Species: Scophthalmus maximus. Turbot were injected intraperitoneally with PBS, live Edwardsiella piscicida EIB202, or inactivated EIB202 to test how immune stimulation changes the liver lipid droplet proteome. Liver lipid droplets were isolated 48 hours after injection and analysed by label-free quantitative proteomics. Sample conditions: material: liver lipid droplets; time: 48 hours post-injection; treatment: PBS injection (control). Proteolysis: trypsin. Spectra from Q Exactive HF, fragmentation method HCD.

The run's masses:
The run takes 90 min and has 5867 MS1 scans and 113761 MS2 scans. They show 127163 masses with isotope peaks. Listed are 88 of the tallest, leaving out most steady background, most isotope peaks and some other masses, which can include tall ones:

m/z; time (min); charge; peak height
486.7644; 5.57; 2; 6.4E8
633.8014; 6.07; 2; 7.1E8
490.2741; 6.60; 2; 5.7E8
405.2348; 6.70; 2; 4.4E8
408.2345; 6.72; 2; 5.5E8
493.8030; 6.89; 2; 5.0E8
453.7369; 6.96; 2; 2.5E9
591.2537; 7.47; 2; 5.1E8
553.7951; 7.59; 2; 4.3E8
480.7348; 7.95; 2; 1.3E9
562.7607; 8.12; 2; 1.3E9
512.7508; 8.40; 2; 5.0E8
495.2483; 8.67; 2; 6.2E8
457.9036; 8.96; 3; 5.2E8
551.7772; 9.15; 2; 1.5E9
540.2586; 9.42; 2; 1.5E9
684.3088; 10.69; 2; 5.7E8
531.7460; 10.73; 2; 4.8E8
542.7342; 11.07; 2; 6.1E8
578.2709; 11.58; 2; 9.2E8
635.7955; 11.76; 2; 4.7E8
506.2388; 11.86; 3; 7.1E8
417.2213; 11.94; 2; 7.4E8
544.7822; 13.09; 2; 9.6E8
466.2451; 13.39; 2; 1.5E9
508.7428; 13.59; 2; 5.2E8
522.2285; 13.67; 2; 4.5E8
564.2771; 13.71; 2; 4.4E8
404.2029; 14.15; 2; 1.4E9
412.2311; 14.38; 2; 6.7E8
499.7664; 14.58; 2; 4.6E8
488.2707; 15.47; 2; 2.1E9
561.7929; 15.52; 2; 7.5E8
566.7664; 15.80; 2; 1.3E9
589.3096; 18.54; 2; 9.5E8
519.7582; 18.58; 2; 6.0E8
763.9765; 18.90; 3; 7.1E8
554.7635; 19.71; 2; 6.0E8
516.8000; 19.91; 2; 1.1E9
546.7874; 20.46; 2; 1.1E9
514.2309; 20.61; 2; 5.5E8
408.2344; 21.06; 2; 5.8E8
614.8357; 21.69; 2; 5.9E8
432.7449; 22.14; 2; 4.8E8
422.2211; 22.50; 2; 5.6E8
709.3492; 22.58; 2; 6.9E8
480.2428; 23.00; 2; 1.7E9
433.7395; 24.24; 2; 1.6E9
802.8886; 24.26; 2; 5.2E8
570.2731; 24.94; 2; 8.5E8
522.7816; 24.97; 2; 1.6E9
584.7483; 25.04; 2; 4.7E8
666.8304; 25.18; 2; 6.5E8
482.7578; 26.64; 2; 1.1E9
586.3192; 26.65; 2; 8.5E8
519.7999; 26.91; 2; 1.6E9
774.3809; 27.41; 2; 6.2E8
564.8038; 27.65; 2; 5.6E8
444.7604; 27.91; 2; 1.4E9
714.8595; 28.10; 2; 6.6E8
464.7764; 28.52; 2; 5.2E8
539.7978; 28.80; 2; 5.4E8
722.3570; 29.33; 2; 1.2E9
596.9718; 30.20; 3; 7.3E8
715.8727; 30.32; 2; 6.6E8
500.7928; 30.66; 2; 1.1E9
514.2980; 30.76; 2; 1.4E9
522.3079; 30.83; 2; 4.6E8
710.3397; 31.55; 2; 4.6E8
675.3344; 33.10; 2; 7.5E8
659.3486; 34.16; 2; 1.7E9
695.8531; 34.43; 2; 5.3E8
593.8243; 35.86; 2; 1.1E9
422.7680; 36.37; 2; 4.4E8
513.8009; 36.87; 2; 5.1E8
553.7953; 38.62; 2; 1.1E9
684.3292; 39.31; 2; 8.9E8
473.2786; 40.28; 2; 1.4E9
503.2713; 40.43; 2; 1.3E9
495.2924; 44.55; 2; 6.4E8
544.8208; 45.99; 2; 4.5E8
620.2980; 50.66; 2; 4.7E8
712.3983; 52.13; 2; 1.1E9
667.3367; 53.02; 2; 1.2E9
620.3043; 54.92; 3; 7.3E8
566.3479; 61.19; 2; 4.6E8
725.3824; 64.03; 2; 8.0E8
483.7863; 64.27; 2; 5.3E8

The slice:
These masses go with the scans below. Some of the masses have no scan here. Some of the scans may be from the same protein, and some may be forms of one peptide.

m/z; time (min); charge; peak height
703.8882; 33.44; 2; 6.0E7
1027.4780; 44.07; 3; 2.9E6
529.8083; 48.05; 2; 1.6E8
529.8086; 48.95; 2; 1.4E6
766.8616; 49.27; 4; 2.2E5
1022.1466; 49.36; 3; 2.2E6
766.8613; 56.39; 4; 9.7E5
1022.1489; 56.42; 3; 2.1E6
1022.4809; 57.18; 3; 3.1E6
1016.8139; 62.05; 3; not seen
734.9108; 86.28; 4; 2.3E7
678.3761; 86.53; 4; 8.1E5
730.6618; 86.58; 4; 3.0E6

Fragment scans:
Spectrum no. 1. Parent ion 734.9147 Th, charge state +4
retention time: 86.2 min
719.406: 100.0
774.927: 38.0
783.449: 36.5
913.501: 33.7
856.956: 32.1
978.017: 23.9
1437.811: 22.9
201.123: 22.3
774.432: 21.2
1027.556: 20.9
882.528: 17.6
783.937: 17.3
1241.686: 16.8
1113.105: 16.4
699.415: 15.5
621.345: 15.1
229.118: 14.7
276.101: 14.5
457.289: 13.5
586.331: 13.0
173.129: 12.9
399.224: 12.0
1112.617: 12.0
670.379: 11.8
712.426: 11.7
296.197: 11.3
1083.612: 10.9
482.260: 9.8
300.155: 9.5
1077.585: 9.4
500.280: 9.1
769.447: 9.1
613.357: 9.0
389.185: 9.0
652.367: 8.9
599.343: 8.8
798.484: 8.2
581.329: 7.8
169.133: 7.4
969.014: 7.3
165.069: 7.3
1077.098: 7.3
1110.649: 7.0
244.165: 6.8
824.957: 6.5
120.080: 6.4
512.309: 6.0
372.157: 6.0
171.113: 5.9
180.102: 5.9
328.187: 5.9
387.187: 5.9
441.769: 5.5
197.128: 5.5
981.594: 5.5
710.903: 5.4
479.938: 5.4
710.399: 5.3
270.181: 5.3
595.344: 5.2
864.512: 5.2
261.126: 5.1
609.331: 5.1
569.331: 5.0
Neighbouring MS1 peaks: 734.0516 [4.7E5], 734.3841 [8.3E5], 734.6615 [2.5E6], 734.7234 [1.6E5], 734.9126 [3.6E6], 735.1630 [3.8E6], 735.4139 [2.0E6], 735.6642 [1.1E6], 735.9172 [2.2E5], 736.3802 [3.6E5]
What it could be: {"ISLADLVAVVELM[Oxidation]QPVGTGLDVLEGRPK picked at isotope +1": "99%"}
Protein: glutathione transferase (SMAX5B_019321, A0A2U9BWF8)
Peak labels: 169.13 = int PV-CO, 171.11 = int VA, 173.13 = a2, 197.13 = int PV, 201.12 = b2, 229.12 = int DL, 244.17 = y2, 261.13 = int LM[Oxidation], 270.18 = int VAV, 276.10 = int M[Oxidation]Q, 296.20 = b3-H2O, 300.16 = int LAD, 328.19 = int DLV, 387.19 = int SLAD, 389.19 = int LM[Oxidation]Q, 399.22 = int ADLV, 457.29 = y4, 479.94 = y14 3+, 482.26 = b5-H2O, 500.28 = b5, 586.33 = y5, 595.34 = b6-H2O, 609.33 = y17 3+, 613.36 = b6, 621.35 = y12 2+, 699.42 = y6, 710.40 = y14-H2O 2+, 710.90 = y14-NH3 2+, 712.43 = b7, 719.41 = y14 2+, 774.43 = y15-H2O 2+, 774.93 = y15-NH3 2+, 783.45 = b8, 798.48 = y7, 824.96 = y16-CH4SO 2+, 856.96 = y16 2+, 864.51 = b9-H2O, 882.53 = b9, 913.50 = y8, 969.01 = y18-H2O 2+, 978.02 = y18 2+, 981.59 = b10, 1027.56 = y19 2+, 1077.10 = y20 2+, 1083.61 = y10, 1110.65 = b11, 1112.62 = y21 2+, 1241.69 = y12, 1437.81 = y14

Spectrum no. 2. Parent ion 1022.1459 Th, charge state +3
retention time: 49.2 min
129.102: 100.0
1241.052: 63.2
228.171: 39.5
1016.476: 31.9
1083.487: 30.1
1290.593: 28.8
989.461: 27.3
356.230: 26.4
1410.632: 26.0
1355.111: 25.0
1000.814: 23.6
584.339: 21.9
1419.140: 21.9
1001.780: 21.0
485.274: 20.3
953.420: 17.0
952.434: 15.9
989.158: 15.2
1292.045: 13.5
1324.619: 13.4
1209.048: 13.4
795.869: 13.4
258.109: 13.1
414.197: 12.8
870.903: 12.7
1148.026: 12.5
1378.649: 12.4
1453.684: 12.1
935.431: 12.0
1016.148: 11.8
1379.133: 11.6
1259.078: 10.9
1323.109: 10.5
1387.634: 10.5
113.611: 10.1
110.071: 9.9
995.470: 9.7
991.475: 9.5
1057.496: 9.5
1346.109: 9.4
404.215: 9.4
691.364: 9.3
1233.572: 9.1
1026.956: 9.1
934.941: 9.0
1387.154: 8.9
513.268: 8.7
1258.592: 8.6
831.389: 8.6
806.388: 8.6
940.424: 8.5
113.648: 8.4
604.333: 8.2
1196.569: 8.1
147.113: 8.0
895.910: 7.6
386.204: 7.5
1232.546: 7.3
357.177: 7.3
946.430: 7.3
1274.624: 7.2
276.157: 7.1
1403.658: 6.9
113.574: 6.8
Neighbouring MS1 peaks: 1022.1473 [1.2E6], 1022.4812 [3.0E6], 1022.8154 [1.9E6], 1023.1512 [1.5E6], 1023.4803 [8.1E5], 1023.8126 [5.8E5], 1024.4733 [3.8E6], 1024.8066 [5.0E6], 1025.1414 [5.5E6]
What it could be: {"VKQEVGEELFDEAHEQLMNM[Oxidation]SSLQEK": "95%"}
Protein: glutathione transferase (SMAX5B_019321, A0A2U9BWF8)
Peak labels: 110.07 = Imm-H, 129.10 = y1-H2O, 147.11 = y1, 228.17 = b2, 258.11 = int QE, 276.16 = y2, 356.23 = b3, 357.18 = int QEV, 386.20 = y3-H2O, 404.22 = y3, 414.20 = int QEVG, 485.27 = b4, 584.34 = b5, 604.33 = y5, 691.36 = y6, 795.87 = y13 2+, 806.39 = b14 2+, 831.39 = y14 2+, 870.90 = b15 2+, 895.91 = y15 2+, 934.94 = b16 2+, 946.43 = y24 3+, 952.43 = y8, 953.42 = y16 2+, 991.48 = b17 2+, 1000.81 = precursor-CH4SO 3+, 1016.15 = precursor-H2O 3+, 1016.48 = precursor-NH3 3+, 1026.96 = y17 2+, 1083.49 = y9, 1148.03 = y19 2+, 1196.57 = y10, 1209.05 = y21-CH4SO 2+, 1232.55 = y21-NH3 2+, 1241.05 = y21 2+, 1258.59 = y22-CH4SO 2+, 1274.62 = b11, 1290.59 = y22 2+, 1323.11 = y23-CH4SO 2+, 1324.62 = y11, 1346.11 = y23-H2O 2+, 1355.11 = y23 2+, 1403.66 = b12, 1410.63 = y24-NH3 2+, 1419.14 = y24 2+, 1453.68 = y12

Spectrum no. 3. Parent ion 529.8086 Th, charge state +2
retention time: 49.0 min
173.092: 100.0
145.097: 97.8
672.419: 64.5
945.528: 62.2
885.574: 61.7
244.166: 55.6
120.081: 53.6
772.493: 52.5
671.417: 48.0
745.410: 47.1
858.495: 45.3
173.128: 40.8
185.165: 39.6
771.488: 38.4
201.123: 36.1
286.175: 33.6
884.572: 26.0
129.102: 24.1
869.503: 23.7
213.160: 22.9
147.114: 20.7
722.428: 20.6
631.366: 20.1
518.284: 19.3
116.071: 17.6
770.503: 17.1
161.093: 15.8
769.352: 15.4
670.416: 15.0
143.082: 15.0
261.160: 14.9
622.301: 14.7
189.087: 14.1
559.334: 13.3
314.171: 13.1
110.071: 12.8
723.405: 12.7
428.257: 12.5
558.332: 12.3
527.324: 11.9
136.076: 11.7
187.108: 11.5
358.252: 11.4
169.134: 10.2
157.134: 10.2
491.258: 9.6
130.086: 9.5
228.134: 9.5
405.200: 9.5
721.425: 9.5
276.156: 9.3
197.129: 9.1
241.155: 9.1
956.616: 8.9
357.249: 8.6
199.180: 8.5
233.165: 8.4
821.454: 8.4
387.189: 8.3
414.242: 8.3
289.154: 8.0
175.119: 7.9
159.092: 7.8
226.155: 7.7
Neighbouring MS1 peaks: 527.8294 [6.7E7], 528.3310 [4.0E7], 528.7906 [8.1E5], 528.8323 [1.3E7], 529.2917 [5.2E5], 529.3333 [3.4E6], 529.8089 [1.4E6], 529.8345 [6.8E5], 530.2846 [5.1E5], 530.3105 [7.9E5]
What it could be: {"LSLNLLEEK": "99%"}
Protein: glutathione transferase (SMAX5B_019321, A0A2U9BWF8)
Peak labels: 129.10 = y1-H2O, 130.09 = y1-NH3, 147.11 = y1, 173.13 = a2, 201.12 = b2, 276.16 = y2, 387.19 = y3-H2O, 405.20 = y3, 428.26 = b4, 518.28 = y4, 631.37 = y5, 745.41 = y6, 858.50 = y7, 945.53 = y8

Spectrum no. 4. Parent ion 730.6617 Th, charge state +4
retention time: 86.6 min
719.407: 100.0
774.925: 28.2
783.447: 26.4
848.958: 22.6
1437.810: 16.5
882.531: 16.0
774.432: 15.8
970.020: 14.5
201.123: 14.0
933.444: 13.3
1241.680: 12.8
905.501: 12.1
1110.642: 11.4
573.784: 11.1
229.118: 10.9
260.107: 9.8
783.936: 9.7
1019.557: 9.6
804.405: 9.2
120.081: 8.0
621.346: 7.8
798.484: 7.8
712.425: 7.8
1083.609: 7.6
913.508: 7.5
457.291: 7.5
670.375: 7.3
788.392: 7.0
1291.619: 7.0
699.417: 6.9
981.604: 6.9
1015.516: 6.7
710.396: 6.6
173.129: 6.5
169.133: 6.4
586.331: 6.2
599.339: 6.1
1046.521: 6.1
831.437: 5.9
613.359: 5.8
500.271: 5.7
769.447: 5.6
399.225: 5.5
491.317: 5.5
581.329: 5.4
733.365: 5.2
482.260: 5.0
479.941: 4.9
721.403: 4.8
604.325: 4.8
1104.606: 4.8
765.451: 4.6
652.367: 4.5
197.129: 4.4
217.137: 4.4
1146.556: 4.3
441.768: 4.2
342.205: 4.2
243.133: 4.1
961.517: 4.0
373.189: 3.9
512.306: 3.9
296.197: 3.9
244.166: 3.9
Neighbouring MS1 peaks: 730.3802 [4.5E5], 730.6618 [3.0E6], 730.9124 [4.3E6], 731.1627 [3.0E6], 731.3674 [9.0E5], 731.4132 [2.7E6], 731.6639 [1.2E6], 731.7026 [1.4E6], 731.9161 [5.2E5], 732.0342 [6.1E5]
What it could be: {"ISLADLVAVVELMQPVGTGLDVLEGRPK": "99%"}
Protein: glutathione transferase (SMAX5B_019321, A0A2U9BWF8)
Peak labels: 169.13 = int PV-CO, 173.13 = a2, 197.13 = int PV, 201.12 = b2, 229.12 = int DL, 243.13 = int EL, 244.17 = y2, 260.11 = int MQ, 296.20 = b3-H2O, 342.21 = int VEL, 373.19 = int LMQ, 399.23 = int ADLV, 457.29 = y4, 479.94 = y14 3+, 482.26 = b5-H2O, 500.27 = b5, 586.33 = y5, 613.36 = b6, 621.35 = y12 2+, 652.37 = y25 4+, 699.42 = y6, 710.40 = y14-H2O 2+, 712.43 = b7, 719.41 = y14 2+, 765.45 = b8-H2O, 774.43 = y15-H2O 2+, 774.93 = y15-NH3 2+, 798.48 = y7, 848.96 = y16 2+, 882.53 = b9, 905.50 = y17 2+, 913.51 = y8, 961.52 = y18-NH3 2+, 970.02 = y18 2+, 981.60 = b10, 1019.56 = y19 2+, 1083.61 = y10, 1104.61 = y21 2+, 1110.64 = b11, 1241.68 = y12, 1437.81 = y14

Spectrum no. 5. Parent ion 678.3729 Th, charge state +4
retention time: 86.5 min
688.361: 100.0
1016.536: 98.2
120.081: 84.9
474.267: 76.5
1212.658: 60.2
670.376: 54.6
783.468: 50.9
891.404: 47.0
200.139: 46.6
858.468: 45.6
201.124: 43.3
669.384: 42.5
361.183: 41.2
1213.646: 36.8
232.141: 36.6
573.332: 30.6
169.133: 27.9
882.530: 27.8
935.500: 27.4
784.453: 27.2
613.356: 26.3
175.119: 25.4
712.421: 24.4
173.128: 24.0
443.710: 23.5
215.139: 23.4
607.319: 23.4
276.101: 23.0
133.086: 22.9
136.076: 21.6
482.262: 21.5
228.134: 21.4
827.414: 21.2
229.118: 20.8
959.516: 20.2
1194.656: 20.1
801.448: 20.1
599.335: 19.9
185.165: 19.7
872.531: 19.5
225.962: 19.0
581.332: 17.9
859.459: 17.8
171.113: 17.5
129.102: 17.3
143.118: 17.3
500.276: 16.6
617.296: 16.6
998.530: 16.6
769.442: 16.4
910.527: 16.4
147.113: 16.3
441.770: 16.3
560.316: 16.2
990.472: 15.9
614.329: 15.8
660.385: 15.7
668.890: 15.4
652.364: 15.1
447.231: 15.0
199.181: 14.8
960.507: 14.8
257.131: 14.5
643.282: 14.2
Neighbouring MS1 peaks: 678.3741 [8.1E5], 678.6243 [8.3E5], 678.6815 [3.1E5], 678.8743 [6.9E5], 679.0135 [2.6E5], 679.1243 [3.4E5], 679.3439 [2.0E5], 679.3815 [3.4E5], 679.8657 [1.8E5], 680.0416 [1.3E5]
Against scan 4, this peptide measures about 209.16 Da lighter. Shared peaks include scan 4's b2, b5, b6, b7 and b9.
What it could be: {"ISLADLVAVVELM[Oxidation]QPVGTGLDVLEGR": "99%"}
Protein: glutathione transferase (SMAX5B_019321, A0A2U9BWF8)
Peak labels: 143.12 = int VA-CO, 171.11 = int VA, 173.13 = a2, 175.12 = y1, 201.12 = b2, 229.12 = int DL, 232.14 = y2, 276.10 = int M[Oxidation]Q, 361.18 = y3, 474.27 = y4, 482.26 = b5-H2O, 500.28 = b5, 573.33 = y5, 613.36 = b6, 688.36 = y6, 712.42 = b7, 783.47 = b8, 801.45 = y7, 858.47 = y8, 882.53 = b9, 959.52 = y9, 998.53 = y10-H2O, 1016.54 = y10, 1194.66 = y12-H2O, 1212.66 = y12

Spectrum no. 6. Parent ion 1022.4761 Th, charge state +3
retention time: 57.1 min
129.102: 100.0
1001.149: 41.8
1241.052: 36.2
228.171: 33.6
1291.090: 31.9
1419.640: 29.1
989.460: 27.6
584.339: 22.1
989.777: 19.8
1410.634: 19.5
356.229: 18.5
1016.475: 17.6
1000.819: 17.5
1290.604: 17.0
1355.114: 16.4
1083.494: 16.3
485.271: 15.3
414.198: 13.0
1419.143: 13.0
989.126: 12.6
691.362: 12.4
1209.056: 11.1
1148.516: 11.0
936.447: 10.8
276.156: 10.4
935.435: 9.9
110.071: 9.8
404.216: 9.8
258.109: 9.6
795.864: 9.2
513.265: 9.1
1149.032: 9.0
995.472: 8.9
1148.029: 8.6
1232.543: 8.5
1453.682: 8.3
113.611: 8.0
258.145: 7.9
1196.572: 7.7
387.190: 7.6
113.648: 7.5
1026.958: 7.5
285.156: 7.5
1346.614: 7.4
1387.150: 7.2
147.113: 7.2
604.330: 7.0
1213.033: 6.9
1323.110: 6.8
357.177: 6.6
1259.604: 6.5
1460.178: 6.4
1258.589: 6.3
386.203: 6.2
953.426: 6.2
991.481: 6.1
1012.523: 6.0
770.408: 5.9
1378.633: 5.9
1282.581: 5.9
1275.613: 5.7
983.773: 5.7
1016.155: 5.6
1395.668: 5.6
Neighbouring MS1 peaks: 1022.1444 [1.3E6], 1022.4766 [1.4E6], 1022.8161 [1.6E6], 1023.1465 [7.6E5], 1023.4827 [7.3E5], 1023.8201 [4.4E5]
What it could be: {"VKQEVGEELFDEAHEQLM[Oxidation]NMSSLQEK picked at isotope +1": "90%", "VKQEVGEELFDEAHEQLMNM[Oxidation]SSLQEK picked at isotope +1": "5%"}
The doubt is over which residue is modified.
Protein: glutathione transferase (SMAX5B_019321, A0A2U9BWF8)
Peak labels under the best match: 110.07 = Imm-H, 129.10 = y1-H2O, 147.11 = y1, 228.17 = b2, 258.11 = int QE, 258.15 = y2-H2O, 276.16 = y2, 356.23 = b3, 357.18 = int QEV, 386.20 = y3-H2O, 387.19 = y3-NH3, 404.22 = y3, 414.20 = int QEVG, 485.27 = b4, 584.34 = b5, 604.33 = y5, 691.36 = y6, 770.41 = b7, 795.86 = y13 2+, 936.45 = y8, 953.43 = y16 2+, 989.13 = y25 3+, 989.46 = y25 3+ isotope, 991.48 = b17 2+, 1000.82 = precursor-CH4SO 3+, 1001.15 = precursor-CH4SO 3+ isotope, 1012.52 = b9, 1016.16 = precursor-H2O 3+, 1016.48 = precursor-NH3 3+, 1026.96 = y17 2+, 1083.49 = y9, 1148.03 = y19 2+, 1196.57 = y10, 1209.06 = y21-CH4SO 2+, 1232.54 = y21-NH3 2+, 1241.05 = y21 2+, 1258.59 = y22-CH4SO 2+, 1290.60 = y22 2+, 1323.11 = y23-CH4SO 2+, 1346.61 = y23-NH3 2+, 1355.11 = y23 2+, 1410.63 = y24-NH3 2+, 1419.14 = y24 2+, 1419.64 = y24 2+ isotope, 1453.68 = y12

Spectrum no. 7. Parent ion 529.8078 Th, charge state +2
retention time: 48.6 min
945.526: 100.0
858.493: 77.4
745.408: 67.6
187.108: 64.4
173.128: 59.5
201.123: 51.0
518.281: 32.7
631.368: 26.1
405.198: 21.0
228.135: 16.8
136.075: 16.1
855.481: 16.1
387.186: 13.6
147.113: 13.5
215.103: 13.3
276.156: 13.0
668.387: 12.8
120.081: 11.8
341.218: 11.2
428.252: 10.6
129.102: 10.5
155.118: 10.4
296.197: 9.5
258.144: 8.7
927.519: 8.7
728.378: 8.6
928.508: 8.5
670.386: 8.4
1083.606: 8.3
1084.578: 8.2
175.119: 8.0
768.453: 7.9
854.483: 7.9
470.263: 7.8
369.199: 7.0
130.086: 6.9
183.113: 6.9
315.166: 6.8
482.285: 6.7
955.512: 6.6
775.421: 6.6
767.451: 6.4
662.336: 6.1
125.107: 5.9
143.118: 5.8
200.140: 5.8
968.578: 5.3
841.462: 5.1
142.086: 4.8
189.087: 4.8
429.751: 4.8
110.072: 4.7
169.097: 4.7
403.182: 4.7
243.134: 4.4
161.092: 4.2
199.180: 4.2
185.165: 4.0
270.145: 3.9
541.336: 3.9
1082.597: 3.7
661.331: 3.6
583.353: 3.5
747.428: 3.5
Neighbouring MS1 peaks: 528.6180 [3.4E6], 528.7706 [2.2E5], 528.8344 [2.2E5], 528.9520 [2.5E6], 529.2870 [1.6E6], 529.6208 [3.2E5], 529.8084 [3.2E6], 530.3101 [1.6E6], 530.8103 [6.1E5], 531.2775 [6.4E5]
The same precursor as scan 3 and at about the same time. Shared peaks include that scan's y1, y2, y3, y4, y5, y6, y7 and y8.
What it could be: {"LSLNLLEEK": "99%"}
Protein: glutathione transferase (SMAX5B_019321, A0A2U9BWF8)
Peak labels: 129.10 = y1-H2O, 130.09 = y1-NH3, 147.11 = y1, 173.13 = a2, 183.11 = b2-H2O, 200.14 = int LN-CO, 201.12 = b2, 228.14 = int LN, 243.13 = int LE, 258.14 = y2-H2O, 276.16 = y2, 296.20 = b3-H2O, 315.17 = int SLN, 341.22 = int LNL, 387.19 = y3-H2O, 405.20 = y3, 428.25 = b4, 429.75 = y7 2+, 470.26 = int NLLE, 518.28 = y4, 541.34 = b5, 631.37 = y5, 728.38 = y6-NH3, 745.41 = y6, 841.46 = y7-NH3, 858.49 = y7, 927.52 = y8-H2O, 945.53 = y8
Likely interfering peptide: DVSTVDLSVSVLGHR (3+, m/z 528.62): 175.12 = y1, 215.10 = b2, 369.20 = y3, 403.18 = b4, 482.29 = y4, 668.39 = y6, 767.45 = y7, 854.48 = y8, 1082.60 = y10

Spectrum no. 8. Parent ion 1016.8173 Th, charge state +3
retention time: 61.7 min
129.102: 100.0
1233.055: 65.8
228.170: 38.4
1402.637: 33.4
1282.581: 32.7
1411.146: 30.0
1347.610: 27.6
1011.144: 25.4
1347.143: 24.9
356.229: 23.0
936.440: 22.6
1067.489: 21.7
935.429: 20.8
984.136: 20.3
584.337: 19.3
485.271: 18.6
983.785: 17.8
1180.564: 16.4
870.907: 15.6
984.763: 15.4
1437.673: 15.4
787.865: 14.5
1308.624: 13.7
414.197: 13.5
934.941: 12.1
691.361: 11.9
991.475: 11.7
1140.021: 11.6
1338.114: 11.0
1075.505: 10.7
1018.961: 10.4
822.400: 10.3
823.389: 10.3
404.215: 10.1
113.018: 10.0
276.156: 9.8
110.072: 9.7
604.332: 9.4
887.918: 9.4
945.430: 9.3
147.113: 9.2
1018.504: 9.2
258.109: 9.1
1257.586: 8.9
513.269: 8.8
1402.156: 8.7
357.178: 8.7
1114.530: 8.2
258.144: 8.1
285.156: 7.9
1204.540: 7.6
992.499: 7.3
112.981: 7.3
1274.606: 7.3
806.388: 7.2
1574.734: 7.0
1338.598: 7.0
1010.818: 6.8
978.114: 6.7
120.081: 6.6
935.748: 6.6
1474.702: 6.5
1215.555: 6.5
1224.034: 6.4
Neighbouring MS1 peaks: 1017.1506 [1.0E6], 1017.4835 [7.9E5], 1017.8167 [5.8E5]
Against scan 2, this peptide measures about 15.99 Da lighter. Recurring here: that scan's b15 2+, b16 2+, b17 2+, y1, y2, y3, y5 and y6. Moved by the same mass: scan 2's y8 to 936.44, y9 to 1067.49, y10 to 1180.56, y11 to 1308.62, y12 to 1437.67.
What it could be: {"VKQEVGEELFDEAHEQLMNMSSLQEK": "99%"}
Protein: glutathione transferase (SMAX5B_019321, A0A2U9BWF8)
Peak labels: 110.07 = Imm-H, 120.08 = Imm-F, 129.10 = y1-H2O, 147.11 = y1, 228.17 = b2, 258.11 = int QE, 258.14 = y2-H2O, 276.16 = y2, 356.23 = b3, 357.18 = int QEV, 404.22 = y3, 414.20 = int QEVG, 485.27 = b4, 584.34 = b5, 604.33 = y5, 691.36 = y6, 787.87 = y13 2+, 806.39 = b14 2+, 822.40 = y7, 823.39 = y14 2+, 870.91 = b15 2+, 887.92 = y15 2+, 934.94 = b16 2+, 936.44 = y8, 945.43 = y16 2+, 983.79 = y25 3+, 991.48 = b17 2+, 1010.82 = precursor-H2O 3+, 1011.14 = precursor-NH3 3+, 1018.96 = y17 2+, 1067.49 = y9, 1075.51 = y18 2+, 1140.02 = y19 2+, 1180.56 = y10, 1204.54 = y20 2+, 1224.03 = y21-H2O 2+, 1233.06 = y21 2+, 1257.59 = b11-NH3, 1274.61 = b11, 1282.58 = y22 2+, 1308.62 = y11, 1338.11 = y23-H2O 2+, 1338.60 = y23-NH3 2+, 1402.16 = y24-H2O 2+, 1402.64 = y24-NH3 2+, 1411.15 = y24 2+, 1437.67 = y12, 1474.70 = b13, 1574.73 = y13

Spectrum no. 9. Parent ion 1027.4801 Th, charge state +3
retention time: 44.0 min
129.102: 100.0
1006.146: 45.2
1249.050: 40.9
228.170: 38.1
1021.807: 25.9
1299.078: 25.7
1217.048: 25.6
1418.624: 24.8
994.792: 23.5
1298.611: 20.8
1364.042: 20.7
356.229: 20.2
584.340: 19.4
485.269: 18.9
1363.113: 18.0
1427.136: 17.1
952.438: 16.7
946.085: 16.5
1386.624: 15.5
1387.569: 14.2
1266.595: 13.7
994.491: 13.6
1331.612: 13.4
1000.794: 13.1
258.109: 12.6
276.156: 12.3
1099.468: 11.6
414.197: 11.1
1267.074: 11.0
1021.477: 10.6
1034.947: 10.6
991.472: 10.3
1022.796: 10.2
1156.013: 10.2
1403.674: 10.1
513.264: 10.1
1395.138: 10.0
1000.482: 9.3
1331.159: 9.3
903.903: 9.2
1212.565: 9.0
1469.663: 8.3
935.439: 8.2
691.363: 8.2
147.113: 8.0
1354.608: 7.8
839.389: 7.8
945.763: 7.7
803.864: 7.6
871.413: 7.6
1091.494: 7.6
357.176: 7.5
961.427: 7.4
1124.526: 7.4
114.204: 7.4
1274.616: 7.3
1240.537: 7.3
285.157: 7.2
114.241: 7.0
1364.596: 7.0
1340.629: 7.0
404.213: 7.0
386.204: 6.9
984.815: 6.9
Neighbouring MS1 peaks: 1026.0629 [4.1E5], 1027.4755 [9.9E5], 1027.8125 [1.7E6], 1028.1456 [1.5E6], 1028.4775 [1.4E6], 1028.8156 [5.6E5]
Relative to scan 2, this peptide measures about 16.00 Da heavier. Shared peaks include scan 2's b11, b12, b17 2+, y1, y2, y3, y6 and y8. Moved by the same mass, divided by the ion's charge: that scan's y9 to 1099.47, y10 to 1212.57, y11 to 1340.63, y12 to 1469.66, y13 2+ to 803.86.
What it could be: {"VKQEVGEELFDEAHEQLM[Oxidation]NM[Oxidation]SSLQEK": "99%"}
Protein: glutathione transferase (SMAX5B_019321, A0A2U9BWF8)
Peak labels: 129.10 = y1-H2O, 147.11 = y1, 228.17 = b2, 258.11 = int QE, 276.16 = y2, 356.23 = b3, 357.18 = int QEV, 386.20 = y3-H2O, 404.21 = y3, 414.20 = int QEVG, 485.27 = b4, 584.34 = b5, 691.36 = y6, 803.86 = y13 2+, 839.39 = y14 2+, 903.90 = y15 2+, 952.44 = y8, 961.43 = y16 2+, 991.47 = b17 2+, 1006.15 = precursor-CH4SO 3+, 1021.48 = precursor-H2O 3+, 1021.81 = precursor-NH3 3+, 1034.95 = y17 2+, 1091.49 = y18 2+, 1099.47 = y9, 1156.01 = y19 2+, 1212.57 = y10, 1217.05 = y21-CH4SO 2+, 1240.54 = y21-NH3 2+, 1249.05 = y21 2+, 1274.62 = b11, 1340.63 = y11, 1354.61 = y23-NH3 2+, 1363.11 = y23 2+, 1386.62 = b12-NH3, 1395.14 = y24-CH4SO 2+, 1403.67 = b12, 1418.62 = y24-NH3 2+, 1427.14 = y24 2+, 1469.66 = y12

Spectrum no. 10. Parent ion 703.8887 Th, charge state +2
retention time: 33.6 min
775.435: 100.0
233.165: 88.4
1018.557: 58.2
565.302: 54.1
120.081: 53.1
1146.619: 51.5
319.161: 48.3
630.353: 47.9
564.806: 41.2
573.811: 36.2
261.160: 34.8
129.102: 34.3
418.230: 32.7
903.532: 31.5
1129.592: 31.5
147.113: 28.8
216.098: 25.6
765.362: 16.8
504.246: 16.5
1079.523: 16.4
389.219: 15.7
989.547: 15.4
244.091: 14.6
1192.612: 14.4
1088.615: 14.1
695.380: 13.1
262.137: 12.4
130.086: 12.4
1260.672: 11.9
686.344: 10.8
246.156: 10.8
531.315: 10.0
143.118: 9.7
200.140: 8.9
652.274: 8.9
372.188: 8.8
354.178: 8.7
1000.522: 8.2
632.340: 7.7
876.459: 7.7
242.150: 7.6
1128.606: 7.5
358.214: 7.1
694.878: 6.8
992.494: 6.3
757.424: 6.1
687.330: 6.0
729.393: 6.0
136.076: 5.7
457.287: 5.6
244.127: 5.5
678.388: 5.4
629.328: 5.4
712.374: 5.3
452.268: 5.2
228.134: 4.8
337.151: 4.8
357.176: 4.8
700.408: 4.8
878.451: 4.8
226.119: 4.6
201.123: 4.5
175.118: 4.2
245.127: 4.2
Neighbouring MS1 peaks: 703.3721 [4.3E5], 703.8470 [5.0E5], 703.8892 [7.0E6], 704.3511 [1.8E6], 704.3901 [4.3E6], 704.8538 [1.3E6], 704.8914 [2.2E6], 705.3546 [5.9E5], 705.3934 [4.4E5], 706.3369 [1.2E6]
What it could be: {"FLQDKPFIVGDK": "99%"}
Protein: glutathione transferase (SMAX5B_019321, A0A2U9BWF8)
Peak labels: 120.08 = Imm-F, 129.10 = y1-H2O, 130.09 = y1-NH3, 147.11 = y1, 233.17 = a2, 242.15 = int LQ, 244.09 = int QD, 244.13 = y2-H2O, 245.13 = int PF, 261.16 = b2, 262.14 = y2, 319.16 = y3, 357.18 = int LQD, 358.21 = int PFI, 372.19 = b3-NH3, 389.22 = b3, 418.23 = y4, 452.27 = y8 2+, 504.25 = b4, 531.32 = y5, 564.81 = b10-NH3 2+, 565.30 = y10-NH3 2+, 573.81 = y10 2+, 629.33 = int PFIVGD, 630.35 = y11 2+, 632.34 = b5, 678.39 = y6, 694.88 = precursor-H2O 2+, 695.38 = precursor-NH3 2+, 712.37 = b6-NH3, 729.39 = b6, 757.42 = y7-H2O, 775.44 = y7, 876.46 = b7, 903.53 = y8, 989.55 = b8, 1018.56 = y9, 1088.62 = b9, 1128.61 = b10-NH3, 1129.59 = y10-NH3, 1146.62 = y10, 1260.67 = b11
Likely interfering peptide: SQLSNILSDTDSK (2+, m/z 704.35): 216.10 = b2, 652.27 = y6, 765.36 = y7, 878.45 = y8, 992.49 = y9, 1079.52 = y10, 1192.61 = y11

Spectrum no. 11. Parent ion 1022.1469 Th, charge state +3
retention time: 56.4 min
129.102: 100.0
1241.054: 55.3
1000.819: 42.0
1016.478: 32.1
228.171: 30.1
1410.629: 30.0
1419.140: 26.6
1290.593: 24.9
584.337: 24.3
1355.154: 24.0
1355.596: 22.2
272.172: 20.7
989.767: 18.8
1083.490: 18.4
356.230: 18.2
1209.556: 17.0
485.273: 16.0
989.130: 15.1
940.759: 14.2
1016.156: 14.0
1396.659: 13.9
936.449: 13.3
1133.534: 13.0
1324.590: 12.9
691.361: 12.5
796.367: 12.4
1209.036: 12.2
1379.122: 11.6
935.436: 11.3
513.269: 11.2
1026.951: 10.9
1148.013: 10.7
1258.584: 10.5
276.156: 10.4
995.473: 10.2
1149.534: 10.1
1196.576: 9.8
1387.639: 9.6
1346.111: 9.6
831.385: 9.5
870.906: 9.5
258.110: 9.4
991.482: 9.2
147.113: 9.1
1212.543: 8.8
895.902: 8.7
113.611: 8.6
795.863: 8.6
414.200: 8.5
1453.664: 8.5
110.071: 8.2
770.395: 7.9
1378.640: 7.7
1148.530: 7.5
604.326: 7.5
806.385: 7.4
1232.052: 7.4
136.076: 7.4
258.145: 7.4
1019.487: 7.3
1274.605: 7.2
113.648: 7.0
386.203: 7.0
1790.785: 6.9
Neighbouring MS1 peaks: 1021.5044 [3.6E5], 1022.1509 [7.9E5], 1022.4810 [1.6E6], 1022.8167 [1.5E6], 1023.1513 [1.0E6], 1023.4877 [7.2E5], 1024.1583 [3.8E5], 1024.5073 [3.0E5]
Same precursor as scan 2, but 7 min later. A modification may sit on another residue here, which would move the fragments between the two sites. Recurring here: scan 2's y13 2+, y14 2+, y15 2+, y17 2+, y19 2+, y21 2+, y22 2+ and y24 2+.
What it could be: {"VKQEVGEELFDEAHEQLM[Oxidation]NMSSLQEK": "95%"}
Protein: glutathione transferase (SMAX5B_019321, A0A2U9BWF8)
Peak labels: 110.07 = Imm-H, 129.10 = y1-H2O, 147.11 = y1, 228.17 = b2, 258.11 = int QE, 258.15 = y2-H2O, 276.16 = y2, 356.23 = b3, 386.20 = y3-H2O, 414.20 = int QEVG, 485.27 = b4, 584.34 = b5, 604.33 = y5, 691.36 = y6, 770.40 = b7, 795.86 = y13 2+, 796.37 = y13 2+ isotope, 806.39 = b14 2+, 831.39 = y14 2+, 870.91 = b15 2+, 895.90 = y15 2+, 936.45 = y8, 989.13 = y25 3+, 991.48 = b17 2+, 1000.82 = precursor-CH4SO 3+, 1016.16 = precursor-H2O 3+, 1016.48 = precursor-NH3 3+, 1019.49 = y9-CH4SO, 1026.95 = y17 2+, 1083.49 = y9, 1148.01 = y19 2+, 1196.58 = y10, 1212.54 = y20 2+, 1232.05 = y21-H2O 2+, 1241.05 = y21 2+, 1258.58 = y22-CH4SO 2+, 1274.61 = b11, 1290.59 = y22 2+, 1346.11 = y23-H2O 2+, 1410.63 = y24-NH3 2+, 1419.14 = y24 2+, 1453.66 = y12, 1790.79 = y15

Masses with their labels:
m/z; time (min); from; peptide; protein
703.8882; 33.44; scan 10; FLQDKPFIVGDK; glutathione transferase (A0A2U9BWF8)
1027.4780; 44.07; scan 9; VKQEVGEELFDEAHEQLM[Oxidation]NM[Oxidation]SSLQEK; glutathione transferase (A0A2U9BWF8)
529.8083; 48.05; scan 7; LSLNLLEEK; glutathione transferase (A0A2U9BWF8)
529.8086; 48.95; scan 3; LSLNLLEEK; glutathione transferase (A0A2U9BWF8)
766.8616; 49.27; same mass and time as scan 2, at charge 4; VKQEVGEELFDEAHEQLMNM[Oxidation]SSLQEK; glutathione transferase (A0A2U9BWF8)
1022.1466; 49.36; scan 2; VKQEVGEELFDEAHEQLMNM[Oxidation]SSLQEK; glutathione transferase (A0A2U9BWF8)
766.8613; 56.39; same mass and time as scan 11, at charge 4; VKQEVGEELFDEAHEQLM[Oxidation]NMSSLQEK; glutathione transferase (A0A2U9BWF8)
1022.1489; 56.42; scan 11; VKQEVGEELFDEAHEQLM[Oxidation]NMSSLQEK; glutathione transferase (A0A2U9BWF8)
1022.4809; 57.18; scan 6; VKQEVGEELFDEAHEQLM[Oxidation]NMSSLQEK picked at isotope +1 (site uncertain); glutathione transferase (A0A2U9BWF8)
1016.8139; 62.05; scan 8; VKQEVGEELFDEAHEQLMNMSSLQEK; glutathione transferase (A0A2U9BWF8)
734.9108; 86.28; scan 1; ISLADLVAVVELM[Oxidation]QPVGTGLDVLEGRPK picked at isotope +1; glutathione transferase (A0A2U9BWF8)
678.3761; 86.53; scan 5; ISLADLVAVVELM[Oxidation]QPVGTGLDVLEGR; glutathione transferase (A0A2U9BWF8)
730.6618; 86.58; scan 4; ISLADLVAVVELMQPVGTGLDVLEGRPK; glutathione transferase (A0A2U9BWF8)

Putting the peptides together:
- Scans 1, 2, 3, 4, 5, 6, 7, 8, 9, 10 and 11: 5 peptides of glutathione transferase (SMAX5B_019321, A0A2U9BWF8). These scans cover residues 367-415 and 423-448 of its 467 residues.